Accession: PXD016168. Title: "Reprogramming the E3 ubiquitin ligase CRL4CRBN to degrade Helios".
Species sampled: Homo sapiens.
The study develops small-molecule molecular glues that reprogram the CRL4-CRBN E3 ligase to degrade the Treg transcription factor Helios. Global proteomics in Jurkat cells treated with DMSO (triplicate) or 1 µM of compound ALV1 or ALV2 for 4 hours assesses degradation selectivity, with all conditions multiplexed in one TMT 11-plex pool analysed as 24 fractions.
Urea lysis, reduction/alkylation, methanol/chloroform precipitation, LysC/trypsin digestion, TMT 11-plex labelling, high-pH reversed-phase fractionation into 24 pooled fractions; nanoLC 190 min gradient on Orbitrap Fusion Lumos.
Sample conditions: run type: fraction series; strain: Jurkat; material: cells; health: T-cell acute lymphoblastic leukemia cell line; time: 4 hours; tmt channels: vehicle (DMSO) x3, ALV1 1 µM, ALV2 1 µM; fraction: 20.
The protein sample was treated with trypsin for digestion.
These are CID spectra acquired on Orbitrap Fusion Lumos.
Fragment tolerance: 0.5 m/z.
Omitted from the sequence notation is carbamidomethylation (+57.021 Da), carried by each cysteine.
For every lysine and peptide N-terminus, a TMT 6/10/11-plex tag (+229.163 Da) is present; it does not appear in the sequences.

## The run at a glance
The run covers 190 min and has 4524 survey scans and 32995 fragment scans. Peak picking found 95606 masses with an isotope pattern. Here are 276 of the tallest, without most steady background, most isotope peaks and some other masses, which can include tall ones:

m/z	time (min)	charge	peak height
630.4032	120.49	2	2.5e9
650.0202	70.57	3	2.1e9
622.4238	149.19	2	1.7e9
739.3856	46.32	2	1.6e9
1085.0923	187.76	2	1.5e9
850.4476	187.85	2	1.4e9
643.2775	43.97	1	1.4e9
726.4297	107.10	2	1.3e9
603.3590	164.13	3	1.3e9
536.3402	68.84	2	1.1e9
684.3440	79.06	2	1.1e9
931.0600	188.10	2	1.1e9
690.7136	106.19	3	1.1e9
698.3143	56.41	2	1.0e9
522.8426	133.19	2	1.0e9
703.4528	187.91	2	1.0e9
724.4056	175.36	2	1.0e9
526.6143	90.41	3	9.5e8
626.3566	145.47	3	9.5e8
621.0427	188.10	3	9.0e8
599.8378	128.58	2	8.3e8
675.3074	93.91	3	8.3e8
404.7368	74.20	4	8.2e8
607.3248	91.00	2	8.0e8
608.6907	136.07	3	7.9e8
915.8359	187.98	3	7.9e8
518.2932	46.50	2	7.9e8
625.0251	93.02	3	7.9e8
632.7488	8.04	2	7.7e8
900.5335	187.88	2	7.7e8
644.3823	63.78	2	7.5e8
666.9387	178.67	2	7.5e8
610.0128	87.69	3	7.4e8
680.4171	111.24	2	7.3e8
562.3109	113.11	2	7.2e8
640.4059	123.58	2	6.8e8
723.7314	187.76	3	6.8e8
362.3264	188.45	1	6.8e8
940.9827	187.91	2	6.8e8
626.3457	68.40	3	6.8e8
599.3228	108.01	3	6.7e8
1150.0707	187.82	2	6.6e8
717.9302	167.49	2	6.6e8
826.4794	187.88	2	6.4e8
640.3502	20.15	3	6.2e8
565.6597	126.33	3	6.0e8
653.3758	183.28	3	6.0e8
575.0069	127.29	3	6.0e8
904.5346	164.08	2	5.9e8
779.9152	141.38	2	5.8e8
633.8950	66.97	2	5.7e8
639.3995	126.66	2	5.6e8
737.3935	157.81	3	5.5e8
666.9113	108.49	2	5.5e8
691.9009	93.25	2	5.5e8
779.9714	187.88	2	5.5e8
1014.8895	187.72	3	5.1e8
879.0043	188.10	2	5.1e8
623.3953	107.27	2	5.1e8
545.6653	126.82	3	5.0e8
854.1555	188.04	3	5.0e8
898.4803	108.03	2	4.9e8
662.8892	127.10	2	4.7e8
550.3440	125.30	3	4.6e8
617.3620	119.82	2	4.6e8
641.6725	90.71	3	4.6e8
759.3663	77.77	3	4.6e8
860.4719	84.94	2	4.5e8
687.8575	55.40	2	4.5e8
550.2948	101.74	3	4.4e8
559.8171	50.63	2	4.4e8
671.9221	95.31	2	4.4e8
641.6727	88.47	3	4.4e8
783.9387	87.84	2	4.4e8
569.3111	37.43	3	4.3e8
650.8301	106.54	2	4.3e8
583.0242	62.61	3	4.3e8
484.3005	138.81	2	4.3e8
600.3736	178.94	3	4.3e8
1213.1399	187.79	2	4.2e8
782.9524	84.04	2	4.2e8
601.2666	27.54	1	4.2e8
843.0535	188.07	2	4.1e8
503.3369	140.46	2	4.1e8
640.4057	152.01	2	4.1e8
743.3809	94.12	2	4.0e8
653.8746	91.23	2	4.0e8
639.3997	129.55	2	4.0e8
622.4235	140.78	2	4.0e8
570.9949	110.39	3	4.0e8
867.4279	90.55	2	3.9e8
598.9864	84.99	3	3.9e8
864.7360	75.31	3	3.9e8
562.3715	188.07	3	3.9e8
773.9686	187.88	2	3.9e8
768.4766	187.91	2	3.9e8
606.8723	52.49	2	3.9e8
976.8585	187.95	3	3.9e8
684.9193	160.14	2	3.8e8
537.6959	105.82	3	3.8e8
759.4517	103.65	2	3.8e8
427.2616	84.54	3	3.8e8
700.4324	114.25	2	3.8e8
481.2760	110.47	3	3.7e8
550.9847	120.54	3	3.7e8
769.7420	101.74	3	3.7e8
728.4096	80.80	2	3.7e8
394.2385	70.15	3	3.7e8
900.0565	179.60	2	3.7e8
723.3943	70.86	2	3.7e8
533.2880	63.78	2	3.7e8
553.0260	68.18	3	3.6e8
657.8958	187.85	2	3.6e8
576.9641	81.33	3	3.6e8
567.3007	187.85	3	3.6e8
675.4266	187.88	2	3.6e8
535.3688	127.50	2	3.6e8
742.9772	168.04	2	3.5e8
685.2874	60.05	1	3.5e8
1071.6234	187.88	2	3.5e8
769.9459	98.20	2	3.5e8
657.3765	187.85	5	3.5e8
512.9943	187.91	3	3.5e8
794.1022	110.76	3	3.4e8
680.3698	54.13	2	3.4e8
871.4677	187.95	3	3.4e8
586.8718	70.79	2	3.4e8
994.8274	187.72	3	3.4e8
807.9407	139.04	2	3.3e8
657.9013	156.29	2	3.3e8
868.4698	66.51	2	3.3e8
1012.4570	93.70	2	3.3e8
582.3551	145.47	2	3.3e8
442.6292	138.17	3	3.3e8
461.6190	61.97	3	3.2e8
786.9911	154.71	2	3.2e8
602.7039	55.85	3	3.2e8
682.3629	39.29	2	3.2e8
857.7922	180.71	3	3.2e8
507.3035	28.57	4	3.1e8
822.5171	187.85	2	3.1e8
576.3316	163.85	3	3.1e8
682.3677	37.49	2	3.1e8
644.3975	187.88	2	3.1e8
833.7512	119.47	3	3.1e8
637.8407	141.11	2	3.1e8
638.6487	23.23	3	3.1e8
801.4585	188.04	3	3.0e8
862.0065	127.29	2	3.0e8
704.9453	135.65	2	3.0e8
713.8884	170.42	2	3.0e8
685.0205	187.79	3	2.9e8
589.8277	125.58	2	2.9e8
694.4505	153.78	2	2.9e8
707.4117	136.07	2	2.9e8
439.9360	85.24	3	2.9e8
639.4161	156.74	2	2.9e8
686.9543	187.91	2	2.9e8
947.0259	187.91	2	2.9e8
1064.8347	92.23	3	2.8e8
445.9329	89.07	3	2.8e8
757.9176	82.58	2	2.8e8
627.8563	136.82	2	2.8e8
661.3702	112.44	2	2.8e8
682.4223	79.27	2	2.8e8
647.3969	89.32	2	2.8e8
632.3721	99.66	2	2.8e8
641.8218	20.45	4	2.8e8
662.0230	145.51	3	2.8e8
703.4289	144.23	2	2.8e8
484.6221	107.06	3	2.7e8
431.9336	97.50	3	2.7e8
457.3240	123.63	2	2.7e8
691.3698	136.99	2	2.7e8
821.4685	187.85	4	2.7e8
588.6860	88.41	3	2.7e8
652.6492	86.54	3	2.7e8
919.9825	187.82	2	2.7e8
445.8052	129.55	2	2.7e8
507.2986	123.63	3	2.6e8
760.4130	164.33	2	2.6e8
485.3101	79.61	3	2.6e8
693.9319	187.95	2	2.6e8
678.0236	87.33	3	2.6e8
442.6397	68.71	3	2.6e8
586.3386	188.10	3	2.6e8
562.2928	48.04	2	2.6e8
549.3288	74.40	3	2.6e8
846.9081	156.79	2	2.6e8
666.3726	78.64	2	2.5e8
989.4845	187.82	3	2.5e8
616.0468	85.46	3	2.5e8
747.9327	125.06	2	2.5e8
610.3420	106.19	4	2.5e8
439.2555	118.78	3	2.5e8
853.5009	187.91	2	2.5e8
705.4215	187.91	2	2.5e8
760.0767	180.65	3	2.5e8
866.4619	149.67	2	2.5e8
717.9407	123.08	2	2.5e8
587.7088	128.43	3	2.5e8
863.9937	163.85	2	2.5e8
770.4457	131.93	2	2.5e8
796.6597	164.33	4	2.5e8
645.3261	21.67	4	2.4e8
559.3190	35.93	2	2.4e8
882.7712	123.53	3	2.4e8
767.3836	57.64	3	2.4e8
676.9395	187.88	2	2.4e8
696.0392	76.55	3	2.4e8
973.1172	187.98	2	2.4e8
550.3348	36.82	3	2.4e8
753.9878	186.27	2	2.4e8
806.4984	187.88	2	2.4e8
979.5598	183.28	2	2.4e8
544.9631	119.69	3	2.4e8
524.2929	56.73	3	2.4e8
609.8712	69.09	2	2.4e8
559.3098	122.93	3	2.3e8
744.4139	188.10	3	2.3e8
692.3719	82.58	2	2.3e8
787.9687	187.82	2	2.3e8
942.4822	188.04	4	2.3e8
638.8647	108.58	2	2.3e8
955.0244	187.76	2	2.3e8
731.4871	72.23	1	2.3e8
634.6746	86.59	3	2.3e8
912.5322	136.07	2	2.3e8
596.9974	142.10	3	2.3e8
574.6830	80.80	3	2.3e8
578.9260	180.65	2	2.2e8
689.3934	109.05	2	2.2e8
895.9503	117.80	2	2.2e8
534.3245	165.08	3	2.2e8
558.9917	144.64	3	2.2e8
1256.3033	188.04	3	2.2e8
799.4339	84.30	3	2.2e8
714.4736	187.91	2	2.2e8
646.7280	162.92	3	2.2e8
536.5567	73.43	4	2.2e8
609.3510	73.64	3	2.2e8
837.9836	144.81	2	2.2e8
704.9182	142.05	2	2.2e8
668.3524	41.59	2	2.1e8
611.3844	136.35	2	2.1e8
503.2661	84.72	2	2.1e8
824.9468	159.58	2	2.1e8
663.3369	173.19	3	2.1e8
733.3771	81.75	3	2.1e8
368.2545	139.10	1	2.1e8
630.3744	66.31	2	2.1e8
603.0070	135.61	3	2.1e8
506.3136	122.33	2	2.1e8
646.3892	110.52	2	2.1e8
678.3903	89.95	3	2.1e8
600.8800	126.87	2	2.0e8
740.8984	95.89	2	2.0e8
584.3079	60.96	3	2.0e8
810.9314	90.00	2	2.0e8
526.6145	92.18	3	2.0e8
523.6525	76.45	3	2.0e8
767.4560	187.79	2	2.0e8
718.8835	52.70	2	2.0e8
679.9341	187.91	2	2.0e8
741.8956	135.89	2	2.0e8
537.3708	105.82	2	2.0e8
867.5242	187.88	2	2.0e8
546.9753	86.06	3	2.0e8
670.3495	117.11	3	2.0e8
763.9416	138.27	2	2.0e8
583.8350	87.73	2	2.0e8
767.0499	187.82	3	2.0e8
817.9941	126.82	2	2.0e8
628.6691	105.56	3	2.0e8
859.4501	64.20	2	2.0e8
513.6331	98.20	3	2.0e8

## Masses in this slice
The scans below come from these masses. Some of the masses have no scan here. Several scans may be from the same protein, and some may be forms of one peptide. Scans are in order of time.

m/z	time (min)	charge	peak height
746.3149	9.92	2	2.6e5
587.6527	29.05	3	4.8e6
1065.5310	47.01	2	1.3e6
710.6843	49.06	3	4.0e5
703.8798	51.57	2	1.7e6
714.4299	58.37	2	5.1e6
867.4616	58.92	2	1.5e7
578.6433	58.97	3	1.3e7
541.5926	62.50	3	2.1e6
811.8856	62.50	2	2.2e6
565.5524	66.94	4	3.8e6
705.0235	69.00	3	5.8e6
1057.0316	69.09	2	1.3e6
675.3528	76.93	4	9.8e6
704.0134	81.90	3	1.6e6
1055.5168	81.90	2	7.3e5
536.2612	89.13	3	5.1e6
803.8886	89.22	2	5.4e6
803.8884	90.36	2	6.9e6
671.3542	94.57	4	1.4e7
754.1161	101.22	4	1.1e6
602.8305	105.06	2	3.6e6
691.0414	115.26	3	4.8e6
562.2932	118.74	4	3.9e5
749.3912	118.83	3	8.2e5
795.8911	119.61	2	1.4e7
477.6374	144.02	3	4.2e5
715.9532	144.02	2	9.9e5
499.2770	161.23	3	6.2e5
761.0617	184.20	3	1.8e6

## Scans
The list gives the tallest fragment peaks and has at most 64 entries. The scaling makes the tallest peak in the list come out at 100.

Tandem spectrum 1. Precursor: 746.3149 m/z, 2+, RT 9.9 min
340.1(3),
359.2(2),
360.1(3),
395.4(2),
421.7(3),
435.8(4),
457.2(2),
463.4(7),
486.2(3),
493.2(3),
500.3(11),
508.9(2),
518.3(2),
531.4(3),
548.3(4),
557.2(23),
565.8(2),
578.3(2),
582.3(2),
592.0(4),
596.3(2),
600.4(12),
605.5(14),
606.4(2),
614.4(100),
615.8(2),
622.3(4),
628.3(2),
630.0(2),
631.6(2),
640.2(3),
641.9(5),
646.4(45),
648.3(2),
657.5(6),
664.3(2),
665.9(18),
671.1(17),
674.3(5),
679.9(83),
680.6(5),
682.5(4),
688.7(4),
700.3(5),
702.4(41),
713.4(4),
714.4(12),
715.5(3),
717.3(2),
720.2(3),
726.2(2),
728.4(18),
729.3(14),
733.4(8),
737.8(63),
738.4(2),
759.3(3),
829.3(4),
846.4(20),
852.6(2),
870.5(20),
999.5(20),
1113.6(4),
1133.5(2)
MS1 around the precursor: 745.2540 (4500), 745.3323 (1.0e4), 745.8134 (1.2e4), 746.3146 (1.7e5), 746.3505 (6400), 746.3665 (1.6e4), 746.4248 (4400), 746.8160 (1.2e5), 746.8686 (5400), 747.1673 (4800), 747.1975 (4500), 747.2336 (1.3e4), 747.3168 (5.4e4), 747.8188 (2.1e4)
Putative peptide: ETADSHENNMD, 99%
Labelled peaks: y(4) 493.2, b(7)^2 500.3, b(3) 531.4, b(8)^2 557.2, b(9)^2 614.4, y(5) 622.3, b(4) 646.4, b(10)^2 679.9, b(5) 733.4, prec-18^2 737.8, y(6) 759.3, y(7)-17 829.3, y(7) 846.4, b(6) 870.5, b(7) 999.5, b(8) 1113.6

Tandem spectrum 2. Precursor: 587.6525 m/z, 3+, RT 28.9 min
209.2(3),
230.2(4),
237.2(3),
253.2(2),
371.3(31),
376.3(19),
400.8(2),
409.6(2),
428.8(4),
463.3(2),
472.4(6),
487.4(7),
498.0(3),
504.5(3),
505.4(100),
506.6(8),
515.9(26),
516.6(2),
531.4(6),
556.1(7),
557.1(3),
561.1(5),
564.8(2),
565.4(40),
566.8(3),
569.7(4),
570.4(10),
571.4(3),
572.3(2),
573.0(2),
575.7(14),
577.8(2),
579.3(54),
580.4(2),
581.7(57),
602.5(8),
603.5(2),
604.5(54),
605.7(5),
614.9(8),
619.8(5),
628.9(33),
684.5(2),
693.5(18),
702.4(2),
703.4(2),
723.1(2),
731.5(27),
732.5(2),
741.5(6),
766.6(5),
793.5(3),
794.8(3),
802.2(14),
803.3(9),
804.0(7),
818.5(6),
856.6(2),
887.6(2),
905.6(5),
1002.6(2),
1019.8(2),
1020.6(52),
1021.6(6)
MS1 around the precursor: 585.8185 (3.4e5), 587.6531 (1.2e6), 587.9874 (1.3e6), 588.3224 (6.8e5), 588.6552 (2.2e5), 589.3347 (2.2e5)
Putative peptide: STLAESSDHVEK, 99%
Labelled peaks: y(4)^2 371.3, y(1) 376.3, y(5)^2 428.8, y(6)^2 472.4, y(2)-18 487.4, y(2) 505.4, y(2) iso1 506.6, y(7)^2 515.9, b(3) 531.4, b(9)-18^2 570.4, b(9)^2 579.3, prec-18^3 581.7, b(4) 602.5, b(4) iso1 603.5, y(3) 604.5, b(10)^2 628.9, b(11)^2 693.5, y(11)^2 723.1, b(5) 731.5, b(5) iso1 732.5, y(4) 741.5, b(6) 818.5, y(5) 856.6, b(7) 905.6, b(8) 1020.6, b(8) iso1 1021.6

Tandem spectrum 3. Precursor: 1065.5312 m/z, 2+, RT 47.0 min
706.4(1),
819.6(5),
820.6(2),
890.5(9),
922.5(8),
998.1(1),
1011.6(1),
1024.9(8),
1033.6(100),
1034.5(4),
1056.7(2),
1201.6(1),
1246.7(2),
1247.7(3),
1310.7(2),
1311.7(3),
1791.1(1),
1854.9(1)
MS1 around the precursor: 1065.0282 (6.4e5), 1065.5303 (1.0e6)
Putative peptide: GPPGPALPATM(ox)NNSSSETR picked at isotope +1, 55%
Labelled peaks: b(6) 706.4, b(7) 819.6, b(7) iso1 820.6, y(12) 1310.7

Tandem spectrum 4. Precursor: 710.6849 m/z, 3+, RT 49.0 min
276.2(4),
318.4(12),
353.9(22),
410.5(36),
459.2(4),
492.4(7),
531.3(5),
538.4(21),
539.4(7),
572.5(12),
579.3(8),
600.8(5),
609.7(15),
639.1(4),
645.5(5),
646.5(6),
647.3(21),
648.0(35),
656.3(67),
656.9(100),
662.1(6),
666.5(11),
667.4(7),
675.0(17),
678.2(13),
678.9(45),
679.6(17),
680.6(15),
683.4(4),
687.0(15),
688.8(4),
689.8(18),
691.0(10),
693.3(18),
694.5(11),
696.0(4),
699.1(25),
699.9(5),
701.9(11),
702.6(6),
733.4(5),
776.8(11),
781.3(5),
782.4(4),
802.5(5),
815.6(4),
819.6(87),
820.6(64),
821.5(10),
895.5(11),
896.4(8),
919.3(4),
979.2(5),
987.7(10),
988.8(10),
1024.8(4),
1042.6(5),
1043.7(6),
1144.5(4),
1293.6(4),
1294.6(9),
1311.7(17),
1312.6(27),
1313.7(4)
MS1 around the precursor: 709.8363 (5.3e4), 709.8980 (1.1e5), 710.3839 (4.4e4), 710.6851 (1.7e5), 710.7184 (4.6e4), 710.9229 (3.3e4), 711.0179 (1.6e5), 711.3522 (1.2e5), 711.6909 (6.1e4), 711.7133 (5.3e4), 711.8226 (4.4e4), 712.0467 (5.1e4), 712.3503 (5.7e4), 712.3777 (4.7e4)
Putative peptide: GPPGPALPATM(ox)NN(deam)SSSETR, 90% or GPPGPALPATM(ox)N(deam)NSSSETR, 5%
Labelled peaks for the leading candidate: y(2) 276.2, b(5)^2 318.4, b(6)^2 353.9, b(7)^2 410.5, y(4) 492.4, b(4) 538.4, b(4) iso1 539.4, y(10)^2 572.5, y(5) 579.3, y(12)-18^2 647.3, y(12)^2 656.3, y(6) or b(12)-18^2 666.5, b(14)^2 776.8, y(7) 781.3, b(7) 819.6, y(8) 895.5, y(8) iso1 896.4, b(9) 987.7, y(9) 1042.6, y(12)-18 1293.6, y(12)-17 1294.6, y(12) 1311.7

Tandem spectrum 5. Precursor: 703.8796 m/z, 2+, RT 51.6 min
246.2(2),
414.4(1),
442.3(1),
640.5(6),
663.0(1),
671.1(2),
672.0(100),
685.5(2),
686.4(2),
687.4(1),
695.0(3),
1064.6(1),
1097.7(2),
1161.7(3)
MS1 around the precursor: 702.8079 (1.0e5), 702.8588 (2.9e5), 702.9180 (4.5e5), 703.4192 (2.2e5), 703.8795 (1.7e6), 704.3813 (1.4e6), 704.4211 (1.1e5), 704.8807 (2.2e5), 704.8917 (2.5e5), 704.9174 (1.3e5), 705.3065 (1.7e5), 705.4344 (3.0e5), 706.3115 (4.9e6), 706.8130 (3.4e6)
Putative peptide: LVM(ox)DQISEAR, 90%
Labelled peaks: y(2) 246.2, a(2) 414.4, b(2) 442.3, prec-18^2 695.0, b(8) 1161.7

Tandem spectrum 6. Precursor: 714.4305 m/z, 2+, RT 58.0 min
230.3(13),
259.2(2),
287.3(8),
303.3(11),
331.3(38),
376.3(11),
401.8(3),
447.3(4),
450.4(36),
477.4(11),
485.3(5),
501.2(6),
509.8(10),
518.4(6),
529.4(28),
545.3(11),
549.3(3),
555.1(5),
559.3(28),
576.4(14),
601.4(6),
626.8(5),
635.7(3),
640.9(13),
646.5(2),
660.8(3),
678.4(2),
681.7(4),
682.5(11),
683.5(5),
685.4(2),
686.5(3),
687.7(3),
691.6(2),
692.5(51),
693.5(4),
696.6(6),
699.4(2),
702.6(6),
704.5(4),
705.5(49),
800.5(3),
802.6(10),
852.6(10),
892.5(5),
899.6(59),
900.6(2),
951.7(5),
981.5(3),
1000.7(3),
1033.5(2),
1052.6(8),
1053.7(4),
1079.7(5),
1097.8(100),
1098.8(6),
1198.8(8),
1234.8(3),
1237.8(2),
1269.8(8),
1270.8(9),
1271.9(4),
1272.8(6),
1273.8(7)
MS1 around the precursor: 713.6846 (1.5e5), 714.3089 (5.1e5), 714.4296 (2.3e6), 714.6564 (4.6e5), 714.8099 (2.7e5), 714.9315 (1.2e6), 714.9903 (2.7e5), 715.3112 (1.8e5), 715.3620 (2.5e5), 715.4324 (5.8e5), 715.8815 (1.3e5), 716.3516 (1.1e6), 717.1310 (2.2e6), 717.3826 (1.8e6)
Putative peptide: TPTPPEVTK, 99%
Labelled peaks: a(1) 303.3, b(1) 331.3, y(1) 376.3, y(5)^2 401.8, y(6)^2 450.4, y(2) 477.4, b(3) 529.4, y(3) 576.4, y(5) 802.6, b(6) 852.6, y(6) 899.6, y(6) iso1 900.6, b(7) 951.7, y(7) 1000.7, b(8) 1052.6, b(8) iso1 1053.7, y(8)-18 1079.7, y(8) 1097.8, y(8) iso1 1098.8

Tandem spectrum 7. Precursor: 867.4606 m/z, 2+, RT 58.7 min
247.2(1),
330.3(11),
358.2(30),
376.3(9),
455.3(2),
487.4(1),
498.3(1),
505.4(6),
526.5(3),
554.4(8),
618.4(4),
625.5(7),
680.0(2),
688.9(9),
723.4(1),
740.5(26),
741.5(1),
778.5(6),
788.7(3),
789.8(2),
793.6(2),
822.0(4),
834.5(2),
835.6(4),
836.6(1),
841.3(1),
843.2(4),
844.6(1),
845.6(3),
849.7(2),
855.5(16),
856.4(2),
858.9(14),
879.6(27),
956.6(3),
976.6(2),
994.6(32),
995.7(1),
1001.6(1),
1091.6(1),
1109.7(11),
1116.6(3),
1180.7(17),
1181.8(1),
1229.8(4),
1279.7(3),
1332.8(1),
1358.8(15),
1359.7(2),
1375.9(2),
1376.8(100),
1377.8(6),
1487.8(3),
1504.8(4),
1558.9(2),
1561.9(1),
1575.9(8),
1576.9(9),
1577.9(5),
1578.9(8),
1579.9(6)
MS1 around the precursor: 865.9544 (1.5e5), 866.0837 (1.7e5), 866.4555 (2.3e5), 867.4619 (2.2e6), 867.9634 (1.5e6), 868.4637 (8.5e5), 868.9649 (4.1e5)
Putative peptide: QPVADDTCLEK, 99%
Labelled peaks: a(1) 330.3, b(1) 358.2, y(1) 376.3, b(2) 455.3, y(2) 505.4, a(3) 526.5, b(3) 554.4, y(3) 618.4, b(4) 625.5, y(10)^2 688.9, b(5) 740.5, b(5) iso1 741.5, y(4) 778.5, b(6) 855.5, b(6) iso1 856.4, prec-18^2 858.9, y(5) 879.6, b(7) 956.6, y(6)-18 976.6, y(6) 994.6, y(6) iso1 995.7, y(7) 1109.7, b(8) 1116.6, y(8) 1180.7, y(8) iso1 1181.8, b(9) 1229.8, y(9) 1279.7, b(10) 1358.8, y(10) 1376.8, y(10) iso1 1377.8

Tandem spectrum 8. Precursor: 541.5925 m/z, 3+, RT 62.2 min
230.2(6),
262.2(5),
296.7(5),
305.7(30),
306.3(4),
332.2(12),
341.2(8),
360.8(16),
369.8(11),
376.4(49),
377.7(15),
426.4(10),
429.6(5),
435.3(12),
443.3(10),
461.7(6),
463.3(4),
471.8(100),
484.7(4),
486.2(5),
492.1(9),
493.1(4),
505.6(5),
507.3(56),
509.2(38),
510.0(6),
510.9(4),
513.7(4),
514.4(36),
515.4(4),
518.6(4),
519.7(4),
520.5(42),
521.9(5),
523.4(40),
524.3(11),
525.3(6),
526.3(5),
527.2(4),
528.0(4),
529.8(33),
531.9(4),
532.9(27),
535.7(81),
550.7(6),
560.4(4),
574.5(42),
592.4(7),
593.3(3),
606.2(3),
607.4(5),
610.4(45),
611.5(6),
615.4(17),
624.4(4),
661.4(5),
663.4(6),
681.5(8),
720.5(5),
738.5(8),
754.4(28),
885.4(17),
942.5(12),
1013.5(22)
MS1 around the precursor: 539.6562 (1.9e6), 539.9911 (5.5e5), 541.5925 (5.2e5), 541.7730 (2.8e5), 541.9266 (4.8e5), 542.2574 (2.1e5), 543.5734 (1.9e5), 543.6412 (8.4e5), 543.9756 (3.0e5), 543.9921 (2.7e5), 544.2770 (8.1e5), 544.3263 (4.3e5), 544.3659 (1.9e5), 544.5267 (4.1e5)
Putative peptide: DDFM(ox)MGASM(ox)K, 99%
Labelled peaks: y(2)^2 262.2, y(3)^2 305.7, y(4)^2 341.2, y(5)-18^2 360.8, y(5)^2 369.8, y(1) 376.4, b(4)^2 377.7, y(6)-18^2 426.4, y(6)^2 435.3, b(5)^2 443.3, b(6)^2 471.8, b(7)^2 507.3, y(7)^2 509.2, y(2) 523.4, y(2) iso1 524.3, prec-18^3 535.7, y(3)-18 592.4, y(3)-18 iso1 593.3, b(3) 607.4, y(3) 610.4, y(3) iso1 611.5, b(9)-18^2 615.4, b(9)^2 624.4, y(4)-18 663.4, y(4) 681.5, y(5)-18 720.5, y(5) 738.5, b(4) 754.4, b(5) 885.4, b(6) 942.5, b(7) 1013.5

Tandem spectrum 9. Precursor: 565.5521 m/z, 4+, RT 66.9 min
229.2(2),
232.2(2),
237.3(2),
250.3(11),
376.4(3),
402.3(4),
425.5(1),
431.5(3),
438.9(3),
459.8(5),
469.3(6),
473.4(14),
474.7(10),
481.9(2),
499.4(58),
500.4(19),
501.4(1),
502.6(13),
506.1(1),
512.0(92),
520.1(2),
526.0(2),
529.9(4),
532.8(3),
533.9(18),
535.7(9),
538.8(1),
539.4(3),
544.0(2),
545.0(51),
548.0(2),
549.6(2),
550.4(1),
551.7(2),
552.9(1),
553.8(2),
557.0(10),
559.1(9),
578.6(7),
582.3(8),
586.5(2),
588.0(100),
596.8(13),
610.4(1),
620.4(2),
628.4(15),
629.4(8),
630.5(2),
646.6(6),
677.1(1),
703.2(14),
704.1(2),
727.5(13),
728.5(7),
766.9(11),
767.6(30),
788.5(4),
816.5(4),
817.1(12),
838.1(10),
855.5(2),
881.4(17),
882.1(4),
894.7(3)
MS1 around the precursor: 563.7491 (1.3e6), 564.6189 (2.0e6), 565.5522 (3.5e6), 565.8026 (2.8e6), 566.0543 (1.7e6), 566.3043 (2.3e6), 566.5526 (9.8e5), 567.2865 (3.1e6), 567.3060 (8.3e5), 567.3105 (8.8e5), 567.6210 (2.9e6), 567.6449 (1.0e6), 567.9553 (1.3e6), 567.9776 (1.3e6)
Putative peptide: ELLHGHQSCLQVEPGLGR, 99%
Labelled peaks: y(5)^2 250.3, y(4) 402.3, y(5) 499.4, y(5) iso1 500.4, b(11)^3 512.0, b(12)^3 545.0, y(15)^3 559.1, b(13)^3 588.0, y(16)^3 596.8, y(6) 628.4, y(6) iso1 629.4, b(9)^2 646.6, b(10)^2 703.2, y(7) 727.5, y(7) iso1 728.5, b(11)^2 766.9, b(12)^2 816.5, y(15)^2 838.1, b(13)^2 881.4, y(16)^2 894.7

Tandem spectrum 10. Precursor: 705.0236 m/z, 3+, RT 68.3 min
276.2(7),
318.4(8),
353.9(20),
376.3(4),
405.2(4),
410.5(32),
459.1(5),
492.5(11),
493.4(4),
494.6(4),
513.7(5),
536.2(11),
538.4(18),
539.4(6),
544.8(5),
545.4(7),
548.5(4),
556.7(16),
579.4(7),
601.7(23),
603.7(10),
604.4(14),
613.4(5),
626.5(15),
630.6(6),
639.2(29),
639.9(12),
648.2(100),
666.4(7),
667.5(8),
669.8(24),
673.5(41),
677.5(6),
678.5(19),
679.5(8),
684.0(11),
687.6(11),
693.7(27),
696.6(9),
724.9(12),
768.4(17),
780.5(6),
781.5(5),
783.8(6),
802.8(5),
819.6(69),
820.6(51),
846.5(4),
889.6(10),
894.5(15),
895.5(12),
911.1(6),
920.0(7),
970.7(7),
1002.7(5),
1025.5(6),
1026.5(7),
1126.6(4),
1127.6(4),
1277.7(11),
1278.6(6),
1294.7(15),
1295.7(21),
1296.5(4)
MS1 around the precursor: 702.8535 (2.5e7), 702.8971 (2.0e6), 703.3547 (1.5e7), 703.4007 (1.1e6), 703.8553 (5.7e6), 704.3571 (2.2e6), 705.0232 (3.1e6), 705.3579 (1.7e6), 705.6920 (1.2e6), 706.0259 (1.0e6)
Relative to scan 4, this peptide measures about 16.98 Da lighter. Shared peaks include that scan's b(4), b(6)^2, b(7), b(7)^2, y(2), y(4) and y(5). Moved by the same mass, divided by the ion's charge: that scan's b(14)^2 to 768.4, y(9) to 1025.5, y(12) to 1294.7, y(12)^2 to 648.2.
Putative peptide: GPPGPALPATMNNSSSETR, 99%
Labelled peaks: y(2) 276.2, b(6)^2 353.9, y(3) 405.2, b(7)^2 410.5, y(4) 492.5, y(4) iso1 493.4, b(9)^2 494.6, b(4) 538.4, b(4) iso1 539.4, y(5) 579.4, b(11)-18^2 601.7, y(12)^2 648.2, y(6) 666.4, b(12)^2 667.5, a(6) 678.5, b(14)^2 768.4, y(7) 780.5, b(7) 819.6, y(8) 894.5, y(9) 1025.5, y(10) 1126.6, y(12)-17 1277.7, y(12)-17 iso1 1278.6, y(12) 1294.7

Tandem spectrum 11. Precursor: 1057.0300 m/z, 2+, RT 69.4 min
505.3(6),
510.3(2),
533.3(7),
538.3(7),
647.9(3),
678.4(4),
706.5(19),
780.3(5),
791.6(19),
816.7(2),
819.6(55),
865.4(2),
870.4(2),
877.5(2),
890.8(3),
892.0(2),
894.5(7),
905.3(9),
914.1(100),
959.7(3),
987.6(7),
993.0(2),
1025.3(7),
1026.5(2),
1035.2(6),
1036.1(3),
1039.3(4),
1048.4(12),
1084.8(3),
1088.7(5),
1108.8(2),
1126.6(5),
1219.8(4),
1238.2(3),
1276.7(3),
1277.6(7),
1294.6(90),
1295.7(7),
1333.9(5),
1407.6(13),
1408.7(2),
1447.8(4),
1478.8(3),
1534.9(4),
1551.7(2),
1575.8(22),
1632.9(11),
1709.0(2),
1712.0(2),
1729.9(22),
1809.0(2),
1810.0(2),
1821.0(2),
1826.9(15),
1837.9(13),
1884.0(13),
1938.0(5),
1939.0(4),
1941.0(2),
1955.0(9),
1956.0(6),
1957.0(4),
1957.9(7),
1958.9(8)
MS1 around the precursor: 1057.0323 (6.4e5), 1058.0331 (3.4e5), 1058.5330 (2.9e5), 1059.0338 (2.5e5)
The same neutral mass as scan 10, in a different charge state. The peaks in common include that scan's b(4), b(7), y(7), y(8), y(10), y(12) and y(12)^2.
Putative peptide: GPPGPALPATMNNSSSETR, 99%
Labelled peaks: a(4) 510.3, b(4) 538.3, y(12)^2 647.9, a(6) 678.4, b(6) 706.5, y(7) 780.3, a(7) 791.6, b(7) 819.6, y(17)^2 865.4, y(8)-17 877.5, y(8) 894.5, y(18)-18^2 905.3, y(18)^2 914.1, a(9) 959.7, b(9) 987.6, prec-18^2 1048.4, b(10) 1088.7, y(10) 1126.6, b(11) 1219.8, y(12)-18 1276.7, y(12)-17 1277.6, y(12) 1294.6, y(12) iso1 1295.7, b(12) 1333.9, y(13) 1407.6, y(13) iso1 1408.7, b(13) 1447.8, y(14) 1478.8, b(14) 1534.9, y(15) 1575.8, y(16) 1632.9, b(16) 1709.0, y(17)-18 1712.0, y(17) 1729.9, y(18)-18 1809.0, b(17)-17 1821.0, y(18) 1826.9, b(17) 1837.9, b(18) 1939.0

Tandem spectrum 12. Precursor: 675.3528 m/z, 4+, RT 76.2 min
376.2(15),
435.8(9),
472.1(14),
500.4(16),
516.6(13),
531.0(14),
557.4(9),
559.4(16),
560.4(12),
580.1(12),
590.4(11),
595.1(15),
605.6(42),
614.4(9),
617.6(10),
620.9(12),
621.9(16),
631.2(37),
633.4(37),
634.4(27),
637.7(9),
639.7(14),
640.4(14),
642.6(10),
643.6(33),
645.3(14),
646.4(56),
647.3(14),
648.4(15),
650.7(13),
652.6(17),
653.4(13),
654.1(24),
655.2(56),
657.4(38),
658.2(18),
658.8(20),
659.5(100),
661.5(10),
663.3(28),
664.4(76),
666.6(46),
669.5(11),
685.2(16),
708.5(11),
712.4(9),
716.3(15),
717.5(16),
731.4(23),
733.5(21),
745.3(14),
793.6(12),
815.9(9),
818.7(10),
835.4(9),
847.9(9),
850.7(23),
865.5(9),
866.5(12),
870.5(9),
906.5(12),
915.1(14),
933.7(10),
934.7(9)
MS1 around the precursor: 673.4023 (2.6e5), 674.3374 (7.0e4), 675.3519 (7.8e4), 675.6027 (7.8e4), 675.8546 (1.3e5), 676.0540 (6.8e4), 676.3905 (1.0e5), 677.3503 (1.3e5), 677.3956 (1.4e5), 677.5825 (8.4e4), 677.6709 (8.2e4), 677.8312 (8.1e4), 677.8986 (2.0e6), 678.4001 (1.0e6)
Relative to scan 1, this peptide measures about 1206.77 Da heavier. Shared peaks include that scan's b(4), b(5), b(6), b(7)^2 and b(8)^2.
Putative peptide: ETADSHENNM(ox)DGPISLIRPK, 99%
Labelled peaks: y(1) 376.2, b(6)^2 435.8, b(7)^2 500.4, b(8)^2 557.4, y(9)^2 605.6, b(4) 646.4, b(4) iso1 647.3, b(5) 733.5, b(11)^2 745.3, y(12)^2 793.6, y(13)^2 850.7, b(6) 870.5, y(14)^2 915.1

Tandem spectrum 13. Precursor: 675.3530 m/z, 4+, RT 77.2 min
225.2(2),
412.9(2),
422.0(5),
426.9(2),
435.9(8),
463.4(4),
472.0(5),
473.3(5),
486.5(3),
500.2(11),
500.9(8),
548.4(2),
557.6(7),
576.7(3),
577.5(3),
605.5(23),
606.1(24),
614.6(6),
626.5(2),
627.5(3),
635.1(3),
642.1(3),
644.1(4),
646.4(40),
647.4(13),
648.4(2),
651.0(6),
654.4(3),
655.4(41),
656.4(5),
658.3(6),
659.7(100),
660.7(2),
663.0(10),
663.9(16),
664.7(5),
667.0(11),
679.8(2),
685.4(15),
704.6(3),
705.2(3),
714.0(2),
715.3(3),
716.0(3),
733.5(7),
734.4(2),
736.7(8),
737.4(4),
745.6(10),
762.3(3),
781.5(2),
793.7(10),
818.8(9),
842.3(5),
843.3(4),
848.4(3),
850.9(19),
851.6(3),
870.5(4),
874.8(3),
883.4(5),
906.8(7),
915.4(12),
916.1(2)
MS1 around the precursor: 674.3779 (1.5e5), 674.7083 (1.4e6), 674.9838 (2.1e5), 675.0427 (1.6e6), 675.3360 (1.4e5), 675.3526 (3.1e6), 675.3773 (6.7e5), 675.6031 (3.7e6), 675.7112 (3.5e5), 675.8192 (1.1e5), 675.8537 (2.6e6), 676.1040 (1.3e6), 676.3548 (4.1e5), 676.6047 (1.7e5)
The same precursor as scan 12. Recurring here: scan 12's b(4), b(5), b(6), b(7)^2, b(11)^2, y(12)^2, y(13)^2 and y(14)^2.
Putative peptide: ETADSHENNM(ox)DGPISLIRPK, 99%
Labelled peaks: y(2) 473.3, b(7)^2 500.2, y(9)^2 or b(9)-18^2 605.5, b(4) 646.4, b(4) iso1 647.4, y(10)^2 663.0, y(16)^3 685.4, b(5) 733.5, b(5) iso1 734.4, b(11)^2 745.6, y(12)^2 793.7, y(13)^2 850.9, b(6) 870.5, y(14)^2 915.4

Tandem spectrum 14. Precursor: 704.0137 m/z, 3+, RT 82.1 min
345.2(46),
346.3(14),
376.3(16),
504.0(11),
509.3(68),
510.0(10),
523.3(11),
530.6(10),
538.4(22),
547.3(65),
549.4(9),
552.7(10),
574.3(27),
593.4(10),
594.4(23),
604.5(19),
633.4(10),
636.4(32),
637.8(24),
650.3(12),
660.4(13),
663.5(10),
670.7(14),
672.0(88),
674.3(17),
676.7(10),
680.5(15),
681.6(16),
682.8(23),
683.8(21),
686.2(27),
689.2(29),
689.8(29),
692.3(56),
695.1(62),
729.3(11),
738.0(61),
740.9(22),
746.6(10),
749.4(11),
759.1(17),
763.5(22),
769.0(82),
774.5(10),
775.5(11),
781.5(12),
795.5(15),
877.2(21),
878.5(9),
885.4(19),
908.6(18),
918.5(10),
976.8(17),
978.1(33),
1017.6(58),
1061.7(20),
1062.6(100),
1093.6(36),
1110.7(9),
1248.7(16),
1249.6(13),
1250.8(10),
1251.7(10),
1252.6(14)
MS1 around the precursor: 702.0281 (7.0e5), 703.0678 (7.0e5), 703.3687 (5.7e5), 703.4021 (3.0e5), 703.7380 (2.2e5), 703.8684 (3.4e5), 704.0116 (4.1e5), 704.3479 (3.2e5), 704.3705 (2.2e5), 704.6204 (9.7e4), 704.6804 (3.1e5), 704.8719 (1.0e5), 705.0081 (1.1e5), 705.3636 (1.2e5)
Putative peptide: ADEFADQSPGNLSSSSLR, 90%
Labelled peaks: y(10)^2 509.3, b(8)^2 547.3, y(5) 549.4, y(11)^2 552.7, y(6) 636.4, y(13)^2 or b(4)-18 674.3, b(11)^2 681.6, b(4) 692.3, b(12)^2 738.0, y(7) 749.4, b(5) 763.5, b(13)^2 781.5, b(6) 878.5, y(10) 1017.6, b(8) 1093.6

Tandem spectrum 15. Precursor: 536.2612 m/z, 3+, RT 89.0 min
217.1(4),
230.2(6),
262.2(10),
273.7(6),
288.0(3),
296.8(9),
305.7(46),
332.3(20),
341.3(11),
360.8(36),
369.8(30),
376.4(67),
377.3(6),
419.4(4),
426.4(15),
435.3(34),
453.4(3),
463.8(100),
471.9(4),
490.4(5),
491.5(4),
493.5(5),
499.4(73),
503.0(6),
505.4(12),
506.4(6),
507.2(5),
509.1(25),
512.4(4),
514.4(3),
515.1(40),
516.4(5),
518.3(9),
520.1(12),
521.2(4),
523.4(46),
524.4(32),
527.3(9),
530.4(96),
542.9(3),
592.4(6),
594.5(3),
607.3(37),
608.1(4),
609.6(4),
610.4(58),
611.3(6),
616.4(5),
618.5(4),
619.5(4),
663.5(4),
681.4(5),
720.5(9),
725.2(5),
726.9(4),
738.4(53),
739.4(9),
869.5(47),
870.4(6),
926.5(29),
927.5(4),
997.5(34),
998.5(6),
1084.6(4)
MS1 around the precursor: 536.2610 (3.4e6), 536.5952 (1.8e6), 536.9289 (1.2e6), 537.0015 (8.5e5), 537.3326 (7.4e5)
Relative to scan 8, this peptide measures about 15.99 Da lighter. The peaks in common include that scan's y(1), y(2), y(2)^2, y(3), y(3)^2, y(4), y(4)^2 and y(5)^2. Shifted by that mass, divided by the ion's charge: scan 8's b(6) to 926.5, b(6)^2 to 463.8, b(7) to 997.5, b(7)^2 to 499.4, b(9)^2 to 616.4.
Putative peptide: DDFMMGASM(ox)K, 99%
Labelled peaks: y(2)^2 262.2, y(3)^2 305.7, y(4)^2 341.3, y(5)^2 369.8, y(1) 376.4, y(1) iso1 377.3, b(5)-18^2 or y(6)-18^2 426.4, y(6)^2 or b(5)^2 435.3, b(6)^2 463.8, b(7)-18^2 490.4, b(7)^2 499.4, y(2)-18 505.4, y(2) 523.4, prec-18^3 530.4, b(8)^2 542.9, y(3)-18 592.4, b(3) 607.3, y(3) 610.4, y(3) iso1 611.3, b(9)^2 616.4, y(4)-18 663.5, y(4) 681.4, y(5)-18 or b(4)-18 720.5, y(5) or b(4) 738.4, y(6) 869.5, y(6) iso1 870.4, b(6) 926.5, b(6) iso1 927.5, b(7) 997.5, b(7) iso1 998.5, b(8) 1084.6

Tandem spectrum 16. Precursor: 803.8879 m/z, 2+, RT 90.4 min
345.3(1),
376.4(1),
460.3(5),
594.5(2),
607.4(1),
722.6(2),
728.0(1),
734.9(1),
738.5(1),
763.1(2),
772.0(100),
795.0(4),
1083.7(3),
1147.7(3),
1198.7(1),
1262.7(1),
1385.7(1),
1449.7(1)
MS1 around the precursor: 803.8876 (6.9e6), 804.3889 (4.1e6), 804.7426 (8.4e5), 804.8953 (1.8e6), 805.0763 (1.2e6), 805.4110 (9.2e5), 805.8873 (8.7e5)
Compared with scan 8, this peptide measures about 15.99 Da lighter. The peaks in common include scan 8's b(3) and y(1). Shifted by that mass: that scan's b(4) to 738.5, y(3) to 594.5, y(5) to 722.6.
Putative peptide: DDFMM(ox)GASMK, 85%
Labelled peaks: b(1) 345.3, y(1) 376.4, b(2) 460.3, y(3) 594.5, b(3) 607.4, y(5) 722.6, b(4) 738.5, prec-18^2 795.0, y(8) 1147.7, y(9) 1262.7

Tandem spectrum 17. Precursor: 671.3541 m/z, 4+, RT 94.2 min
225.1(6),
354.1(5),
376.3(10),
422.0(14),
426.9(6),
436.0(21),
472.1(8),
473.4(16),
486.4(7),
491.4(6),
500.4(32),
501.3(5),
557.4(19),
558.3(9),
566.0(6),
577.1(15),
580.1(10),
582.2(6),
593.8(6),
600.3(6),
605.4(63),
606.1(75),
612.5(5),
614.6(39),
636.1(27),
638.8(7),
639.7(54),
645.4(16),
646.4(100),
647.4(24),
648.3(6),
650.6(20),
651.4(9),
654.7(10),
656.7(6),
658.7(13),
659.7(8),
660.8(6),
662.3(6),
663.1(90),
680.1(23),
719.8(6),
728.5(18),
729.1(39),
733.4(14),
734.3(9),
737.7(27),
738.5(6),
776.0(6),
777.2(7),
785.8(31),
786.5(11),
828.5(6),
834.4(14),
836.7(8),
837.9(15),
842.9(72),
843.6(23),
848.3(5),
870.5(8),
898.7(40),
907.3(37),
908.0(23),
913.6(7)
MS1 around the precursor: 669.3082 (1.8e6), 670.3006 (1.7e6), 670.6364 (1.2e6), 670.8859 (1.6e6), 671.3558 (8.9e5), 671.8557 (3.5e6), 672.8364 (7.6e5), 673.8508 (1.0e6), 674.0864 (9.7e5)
Against scan 12, this peptide measures about 15.99 Da lighter. Shared peaks include scan 12's b(4), b(5), b(6), b(6)^2, b(7)^2, b(8)^2 and y(1). Moved by the same mass, divided by the ion's charge: scan 12's y(12)^2 to 785.8, y(13)^2 to 842.9, y(14)^2 to 907.3.
Putative peptide: ETADSHENNMDGPISLIRPK, 99%
Labelled peaks: y(1) 376.3, b(6)^2 436.0, y(2) 473.4, b(7)^2 500.4, b(8)^2 557.4, y(8)^2 577.1, b(9)^2 614.6, b(4) 646.4, b(4) iso1 647.4, y(10)^2 663.1, b(10)^2 or y(16)^3 680.1, y(11)^2 or b(11)-18^2 728.5, b(5) 733.4, b(11)^2 or b(18)^3 737.7, y(12)^2 785.8, y(13)^2 842.9, b(6) 870.5, y(14)^2 907.3

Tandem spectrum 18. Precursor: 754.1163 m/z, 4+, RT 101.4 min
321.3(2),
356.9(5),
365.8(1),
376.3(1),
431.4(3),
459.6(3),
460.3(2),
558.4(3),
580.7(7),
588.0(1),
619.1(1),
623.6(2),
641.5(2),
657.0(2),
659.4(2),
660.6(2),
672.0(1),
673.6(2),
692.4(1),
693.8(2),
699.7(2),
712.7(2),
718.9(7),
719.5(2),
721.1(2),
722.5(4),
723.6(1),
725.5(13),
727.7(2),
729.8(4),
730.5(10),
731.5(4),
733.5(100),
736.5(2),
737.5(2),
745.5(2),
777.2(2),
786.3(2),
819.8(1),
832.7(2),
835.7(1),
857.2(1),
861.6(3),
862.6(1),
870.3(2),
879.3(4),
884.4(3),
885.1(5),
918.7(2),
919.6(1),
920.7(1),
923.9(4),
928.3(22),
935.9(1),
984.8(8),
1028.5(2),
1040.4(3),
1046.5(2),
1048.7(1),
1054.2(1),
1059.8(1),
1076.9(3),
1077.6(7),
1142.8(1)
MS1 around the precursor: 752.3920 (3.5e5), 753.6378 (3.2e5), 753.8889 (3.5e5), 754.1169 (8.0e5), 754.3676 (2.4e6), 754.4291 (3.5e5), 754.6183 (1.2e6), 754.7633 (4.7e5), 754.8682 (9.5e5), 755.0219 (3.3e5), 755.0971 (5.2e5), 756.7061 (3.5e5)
Putative peptide: ASAVTAMGQLSSQGLHAPTS(ph)PEHAEAR, 85% or ASAVTAMGQLSSQGLHAPT(ph)SPEHAEAR, 10%
Labelled peaks for the leading candidate: b(4) 558.4, b(5)-18 641.5, b(5) 659.4, b(13)-18^2 722.5, b(6) 730.5, y(14)^2 777.2, b(7) 861.6, b(7) iso1 862.6, y(17)-98^2 879.3, b(8) 918.7, b(8) iso1 919.6, y(17)^2 928.3, y(18)^2 984.8, b(9) 1046.5

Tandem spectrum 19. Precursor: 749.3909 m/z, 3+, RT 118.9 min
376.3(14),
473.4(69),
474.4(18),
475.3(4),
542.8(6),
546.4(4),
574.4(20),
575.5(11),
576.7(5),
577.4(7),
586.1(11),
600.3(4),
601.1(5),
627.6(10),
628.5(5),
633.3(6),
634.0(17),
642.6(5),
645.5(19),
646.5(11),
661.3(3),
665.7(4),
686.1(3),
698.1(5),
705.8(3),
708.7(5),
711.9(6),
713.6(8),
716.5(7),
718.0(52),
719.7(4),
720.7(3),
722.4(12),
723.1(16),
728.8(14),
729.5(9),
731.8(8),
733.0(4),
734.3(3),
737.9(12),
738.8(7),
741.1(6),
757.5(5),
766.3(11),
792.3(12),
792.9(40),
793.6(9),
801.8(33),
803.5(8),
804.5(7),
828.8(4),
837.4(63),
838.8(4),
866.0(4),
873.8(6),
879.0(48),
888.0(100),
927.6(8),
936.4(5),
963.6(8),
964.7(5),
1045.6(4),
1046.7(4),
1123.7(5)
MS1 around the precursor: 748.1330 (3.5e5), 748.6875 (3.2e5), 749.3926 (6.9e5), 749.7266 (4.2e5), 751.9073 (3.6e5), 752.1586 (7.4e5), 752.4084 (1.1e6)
Putative peptide: IMDHVEESLCSAATPK, 99%
Labelled peaks: y(1) 376.3, y(2) 473.4, y(3) 574.4, b(8)^2 586.1, y(4) 645.5, y(4) iso1 646.5, b(10)-18^2 713.6, y(5) 716.5, b(10)^2 722.4, b(11)^2 766.3, b(12)^2 801.8, y(6) 803.5, b(13)^2 837.4, y(7) 963.6, y(7) iso1 964.7

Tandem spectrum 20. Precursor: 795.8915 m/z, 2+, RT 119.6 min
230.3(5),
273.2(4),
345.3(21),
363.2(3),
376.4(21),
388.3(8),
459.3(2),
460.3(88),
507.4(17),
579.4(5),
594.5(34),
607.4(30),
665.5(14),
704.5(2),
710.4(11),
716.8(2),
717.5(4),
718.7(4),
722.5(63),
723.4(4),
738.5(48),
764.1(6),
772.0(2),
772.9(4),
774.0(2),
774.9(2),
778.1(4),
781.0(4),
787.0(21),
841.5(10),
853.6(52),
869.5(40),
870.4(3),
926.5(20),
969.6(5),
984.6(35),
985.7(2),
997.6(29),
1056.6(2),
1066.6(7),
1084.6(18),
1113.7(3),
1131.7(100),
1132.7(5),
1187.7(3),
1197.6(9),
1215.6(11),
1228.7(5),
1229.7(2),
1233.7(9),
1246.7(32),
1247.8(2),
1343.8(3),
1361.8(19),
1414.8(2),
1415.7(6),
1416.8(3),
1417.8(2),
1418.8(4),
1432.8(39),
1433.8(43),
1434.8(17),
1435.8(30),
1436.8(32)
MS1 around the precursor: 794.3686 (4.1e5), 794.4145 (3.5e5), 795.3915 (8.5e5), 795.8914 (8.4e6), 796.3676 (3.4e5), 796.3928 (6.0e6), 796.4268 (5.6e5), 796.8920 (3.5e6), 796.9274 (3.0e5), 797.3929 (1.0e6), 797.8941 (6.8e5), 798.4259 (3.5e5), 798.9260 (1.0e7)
Compared with scan 16, this peptide measures about 15.99 Da lighter. Recurring here: scan 16's b(1), b(2), b(3), b(4), y(1), y(3) and y(5). Moved by the same mass: scan 16's y(8) to 1131.7, y(9) to 1246.7.
Putative peptide: DDFMMGASMK, 99%
Labelled peaks: b(1) 345.3, y(1) 376.4, b(2) 460.3, y(2) 507.4, a(3) 579.4, y(3) 594.5, b(3) 607.4, y(4) 665.5, y(5)-18 704.5, a(4) 710.4, y(5) 722.5, y(5) iso1 723.4, b(4) 738.5, prec-18^2 787.0, a(5) 841.5, y(6) 853.6, b(5) 869.5, b(5) iso1 870.4, b(6) 926.5, a(7) 969.6, y(7) 984.6, y(7) iso1 985.7, b(7) 997.6, b(8)-18 1066.6, b(8) 1084.6, y(8)-18 1113.7, y(8) 1131.7, y(8) iso1 1132.7, a(9) 1187.7, b(9)-18 1197.6, b(9) 1215.6, y(9)-18 1228.7, y(9) 1246.7, y(9) iso1 1247.8

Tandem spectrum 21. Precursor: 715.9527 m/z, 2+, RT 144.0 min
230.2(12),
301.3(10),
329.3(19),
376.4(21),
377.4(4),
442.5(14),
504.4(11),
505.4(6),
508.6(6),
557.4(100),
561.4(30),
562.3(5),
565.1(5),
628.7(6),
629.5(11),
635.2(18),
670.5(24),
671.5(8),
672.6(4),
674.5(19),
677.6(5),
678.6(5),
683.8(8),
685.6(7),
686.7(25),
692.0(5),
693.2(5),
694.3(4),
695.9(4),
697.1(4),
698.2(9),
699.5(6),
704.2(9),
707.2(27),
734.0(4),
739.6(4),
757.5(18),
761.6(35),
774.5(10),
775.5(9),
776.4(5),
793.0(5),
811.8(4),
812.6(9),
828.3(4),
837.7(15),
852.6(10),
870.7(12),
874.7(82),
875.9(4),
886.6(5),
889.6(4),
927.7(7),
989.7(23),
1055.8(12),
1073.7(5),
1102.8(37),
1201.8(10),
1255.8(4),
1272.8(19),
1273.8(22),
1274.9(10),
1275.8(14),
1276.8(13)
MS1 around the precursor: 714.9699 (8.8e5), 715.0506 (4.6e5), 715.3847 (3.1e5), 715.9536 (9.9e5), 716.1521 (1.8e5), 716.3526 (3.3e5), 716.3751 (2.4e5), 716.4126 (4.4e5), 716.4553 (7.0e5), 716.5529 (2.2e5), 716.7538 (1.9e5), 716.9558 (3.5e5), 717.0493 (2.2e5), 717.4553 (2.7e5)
Putative peptide: VLDISLGQK, 99%
Labelled peaks: a(1) 301.3, b(1) 329.3, y(1) 376.4, y(1) iso1 377.4, b(2) 442.5, y(2) 504.4, b(3) 557.4, y(3) 561.4, y(3) iso1 562.3, b(4) 670.5, b(4) iso1 671.5, y(4) 674.5, prec-18^2 707.2, b(5)-18 739.6, b(5) 757.5, y(5) 761.6, b(6)-18 852.6, b(6) 870.7, y(6) 874.7, b(7) 927.7, y(7) 989.7, b(8) 1055.8, y(8) 1102.8

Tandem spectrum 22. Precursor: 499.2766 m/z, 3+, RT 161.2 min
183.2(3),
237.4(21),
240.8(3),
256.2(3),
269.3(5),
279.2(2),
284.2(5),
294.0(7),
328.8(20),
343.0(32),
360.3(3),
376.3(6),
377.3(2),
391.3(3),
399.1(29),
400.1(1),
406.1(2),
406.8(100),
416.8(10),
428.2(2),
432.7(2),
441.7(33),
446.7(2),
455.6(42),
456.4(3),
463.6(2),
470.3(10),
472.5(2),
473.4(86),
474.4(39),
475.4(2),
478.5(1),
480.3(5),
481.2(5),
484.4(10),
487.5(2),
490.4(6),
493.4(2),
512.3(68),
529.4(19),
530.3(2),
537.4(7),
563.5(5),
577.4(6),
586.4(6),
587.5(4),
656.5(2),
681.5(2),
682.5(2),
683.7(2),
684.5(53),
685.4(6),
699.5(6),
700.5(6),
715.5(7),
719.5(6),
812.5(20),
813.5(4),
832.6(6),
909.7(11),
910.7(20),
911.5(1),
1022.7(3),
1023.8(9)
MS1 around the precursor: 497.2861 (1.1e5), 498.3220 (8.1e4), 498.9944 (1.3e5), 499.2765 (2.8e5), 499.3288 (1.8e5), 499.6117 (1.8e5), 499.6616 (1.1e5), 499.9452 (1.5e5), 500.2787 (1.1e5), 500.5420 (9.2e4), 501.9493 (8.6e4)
Putative peptide: IHGFPWWPAR, 99%
Labelled peaks: b(2)^2 240.8, b(3)^2 269.3, b(4)^2 343.0, b(5)^2 391.3, y(6)^2 406.8, b(6)^2 484.4, y(4) 529.4, y(4) iso1 530.3, b(3) 537.4, b(4) 684.5, b(4) iso1 685.4, y(5) 715.5, y(6) 812.5, y(6) iso1 813.5

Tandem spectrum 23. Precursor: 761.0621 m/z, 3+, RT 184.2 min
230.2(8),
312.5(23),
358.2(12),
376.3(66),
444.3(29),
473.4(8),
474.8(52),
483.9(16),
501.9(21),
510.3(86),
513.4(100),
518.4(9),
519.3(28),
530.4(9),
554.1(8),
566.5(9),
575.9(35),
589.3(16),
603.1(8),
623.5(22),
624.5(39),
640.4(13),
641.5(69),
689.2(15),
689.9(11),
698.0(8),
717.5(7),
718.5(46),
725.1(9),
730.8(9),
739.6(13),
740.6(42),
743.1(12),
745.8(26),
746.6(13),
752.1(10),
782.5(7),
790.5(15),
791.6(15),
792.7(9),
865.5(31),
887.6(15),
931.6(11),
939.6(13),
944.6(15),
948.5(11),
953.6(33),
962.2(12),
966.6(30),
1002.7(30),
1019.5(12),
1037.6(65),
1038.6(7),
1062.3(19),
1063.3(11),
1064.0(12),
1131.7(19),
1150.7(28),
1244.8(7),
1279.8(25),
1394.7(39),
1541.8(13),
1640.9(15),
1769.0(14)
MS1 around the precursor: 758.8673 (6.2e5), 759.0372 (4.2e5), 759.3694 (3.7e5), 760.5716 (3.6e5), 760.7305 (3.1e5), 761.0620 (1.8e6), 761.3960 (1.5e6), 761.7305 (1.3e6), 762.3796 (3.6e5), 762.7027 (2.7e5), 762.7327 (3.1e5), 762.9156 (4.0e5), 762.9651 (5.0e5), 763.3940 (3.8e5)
Putative peptide: CQAEFTALEDFVQHK, 98%
Labelled peaks: y(1) 376.3, y(5)^2 444.3, y(10)^3 473.4, b(6)^2 483.9, y(6)^2 501.9, b(7)-18^2 510.3, y(2) 513.4, b(2) 518.4, b(7)^2 519.3, y(7)^2 566.5, b(8)^2 575.9, b(3) 589.3, y(3)-17 624.5, b(9)^2 640.4, y(3) 641.5, b(10)-18^2 689.2, b(10)^2 698.0, b(4) 718.5, y(4) 740.6, y(11)^2 782.5, b(5) 865.5, y(5) 887.6, b(14)-18^2 944.6, b(6)-18 948.5, b(14)^2 953.6, b(6) 966.6, y(6) 1002.7, b(7) 1037.6, b(7) iso1 1038.6, y(7) 1131.7, b(8) 1150.7, y(8) 1244.8, b(9) 1279.8, b(10) 1394.7, b(11) 1541.8, b(12) 1640.9, b(13) 1769.0

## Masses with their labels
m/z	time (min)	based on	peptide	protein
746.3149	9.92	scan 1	ETADSHENNMD	IKZF2
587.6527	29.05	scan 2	STLAESSDHVEK	BRAT1
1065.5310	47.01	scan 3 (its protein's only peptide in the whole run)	GPPGPALPATM(ox)NNSSSETR picked at isotope +1 (uncertain)	NCAPH, if the peptide is right (rests on one peptide)
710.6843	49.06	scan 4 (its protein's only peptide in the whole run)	GPPGPALPATM(ox)NN(deam)SSSETR (site uncertain)	NCAPH (rests on one peptide)
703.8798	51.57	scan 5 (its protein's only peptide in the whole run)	LVM(ox)DQISEAR	SAP130 (rests on one peptide)
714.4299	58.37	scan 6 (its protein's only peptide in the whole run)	TPTPPEVTK	SKA3 (rests on one peptide)
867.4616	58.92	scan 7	QPVADDTCLEK	BRAT1
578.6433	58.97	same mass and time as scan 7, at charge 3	QPVADDTCLEK	BRAT1
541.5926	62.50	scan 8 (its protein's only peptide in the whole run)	DDFM(ox)MGASM(ox)K	RRP15 (rests on one peptide)
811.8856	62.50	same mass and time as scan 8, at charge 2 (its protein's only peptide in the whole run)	DDFM(ox)MGASM(ox)K	RRP15 (rests on one peptide)
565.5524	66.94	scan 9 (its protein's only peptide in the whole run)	ELLHGHQSCLQVEPGLGR	KIF7 (rests on one peptide)
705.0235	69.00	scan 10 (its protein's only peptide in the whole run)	GPPGPALPATMNNSSSETR	NCAPH (rests on one peptide)
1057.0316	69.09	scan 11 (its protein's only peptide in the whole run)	GPPGPALPATMNNSSSETR	NCAPH (rests on one peptide)
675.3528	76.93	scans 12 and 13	ETADSHENNM(ox)DGPISLIRPK	IKZF2
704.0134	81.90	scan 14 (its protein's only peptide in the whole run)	ADEFADQSPGNLSSSSLR	BORA (rests on one peptide)
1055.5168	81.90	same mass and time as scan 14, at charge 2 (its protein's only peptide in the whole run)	ADEFADQSPGNLSSSSLR	BORA (rests on one peptide)
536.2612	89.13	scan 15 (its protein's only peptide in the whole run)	DDFMMGASM(ox)K	RRP15 (rests on one peptide)
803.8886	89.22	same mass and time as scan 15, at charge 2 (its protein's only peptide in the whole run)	DDFMMGASM(ox)K	RRP15 (rests on one peptide)
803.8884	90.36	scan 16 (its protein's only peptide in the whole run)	DDFMM(ox)GASMK	RRP15 (rests on one peptide)
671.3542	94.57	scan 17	ETADSHENNMDGPISLIRPK	IKZF2
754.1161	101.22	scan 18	ASAVTAMGQLSSQGLHAPTS(ph)PEHAEAR (site uncertain)	BRAT1
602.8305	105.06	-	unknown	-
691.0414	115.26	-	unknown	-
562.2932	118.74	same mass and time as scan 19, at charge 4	IMDHVEESLCSAATPK	BRAT1
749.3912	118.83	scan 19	IMDHVEESLCSAATPK	BRAT1
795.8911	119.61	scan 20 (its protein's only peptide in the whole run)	DDFMMGASMK	RRP15 (rests on one peptide)
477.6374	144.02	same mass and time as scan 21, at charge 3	VLDISLGQK	PWWP2B
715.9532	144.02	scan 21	VLDISLGQK	PWWP2B
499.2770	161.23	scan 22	IHGFPWWPAR	PWWP2B
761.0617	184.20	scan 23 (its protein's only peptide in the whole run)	CQAEFTALEDFVQHK	E4F1 (rests on one peptide)

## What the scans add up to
- Scans 1, 12, 13 and 17: 2 peptides of Zinc finger protein Helios (IKZF2, Q9UKS7). These scans cover residues 371-390 of its 526 residues.
- Scans 2, 7, 18 and 19: 4 peptides of Integrator complex assembly factor BRAT1 (BRAT1, Q6PJG6). These scans cover residues 21-31, 198-213, 563-589 and 786-797 of its 821 residues.
- Scans 21 and 22: 2 peptides of PWWP domain-containing protein 2B (PWWP2B, Q6NUJ5). These scans cover residues 498-516 of its 590 residues.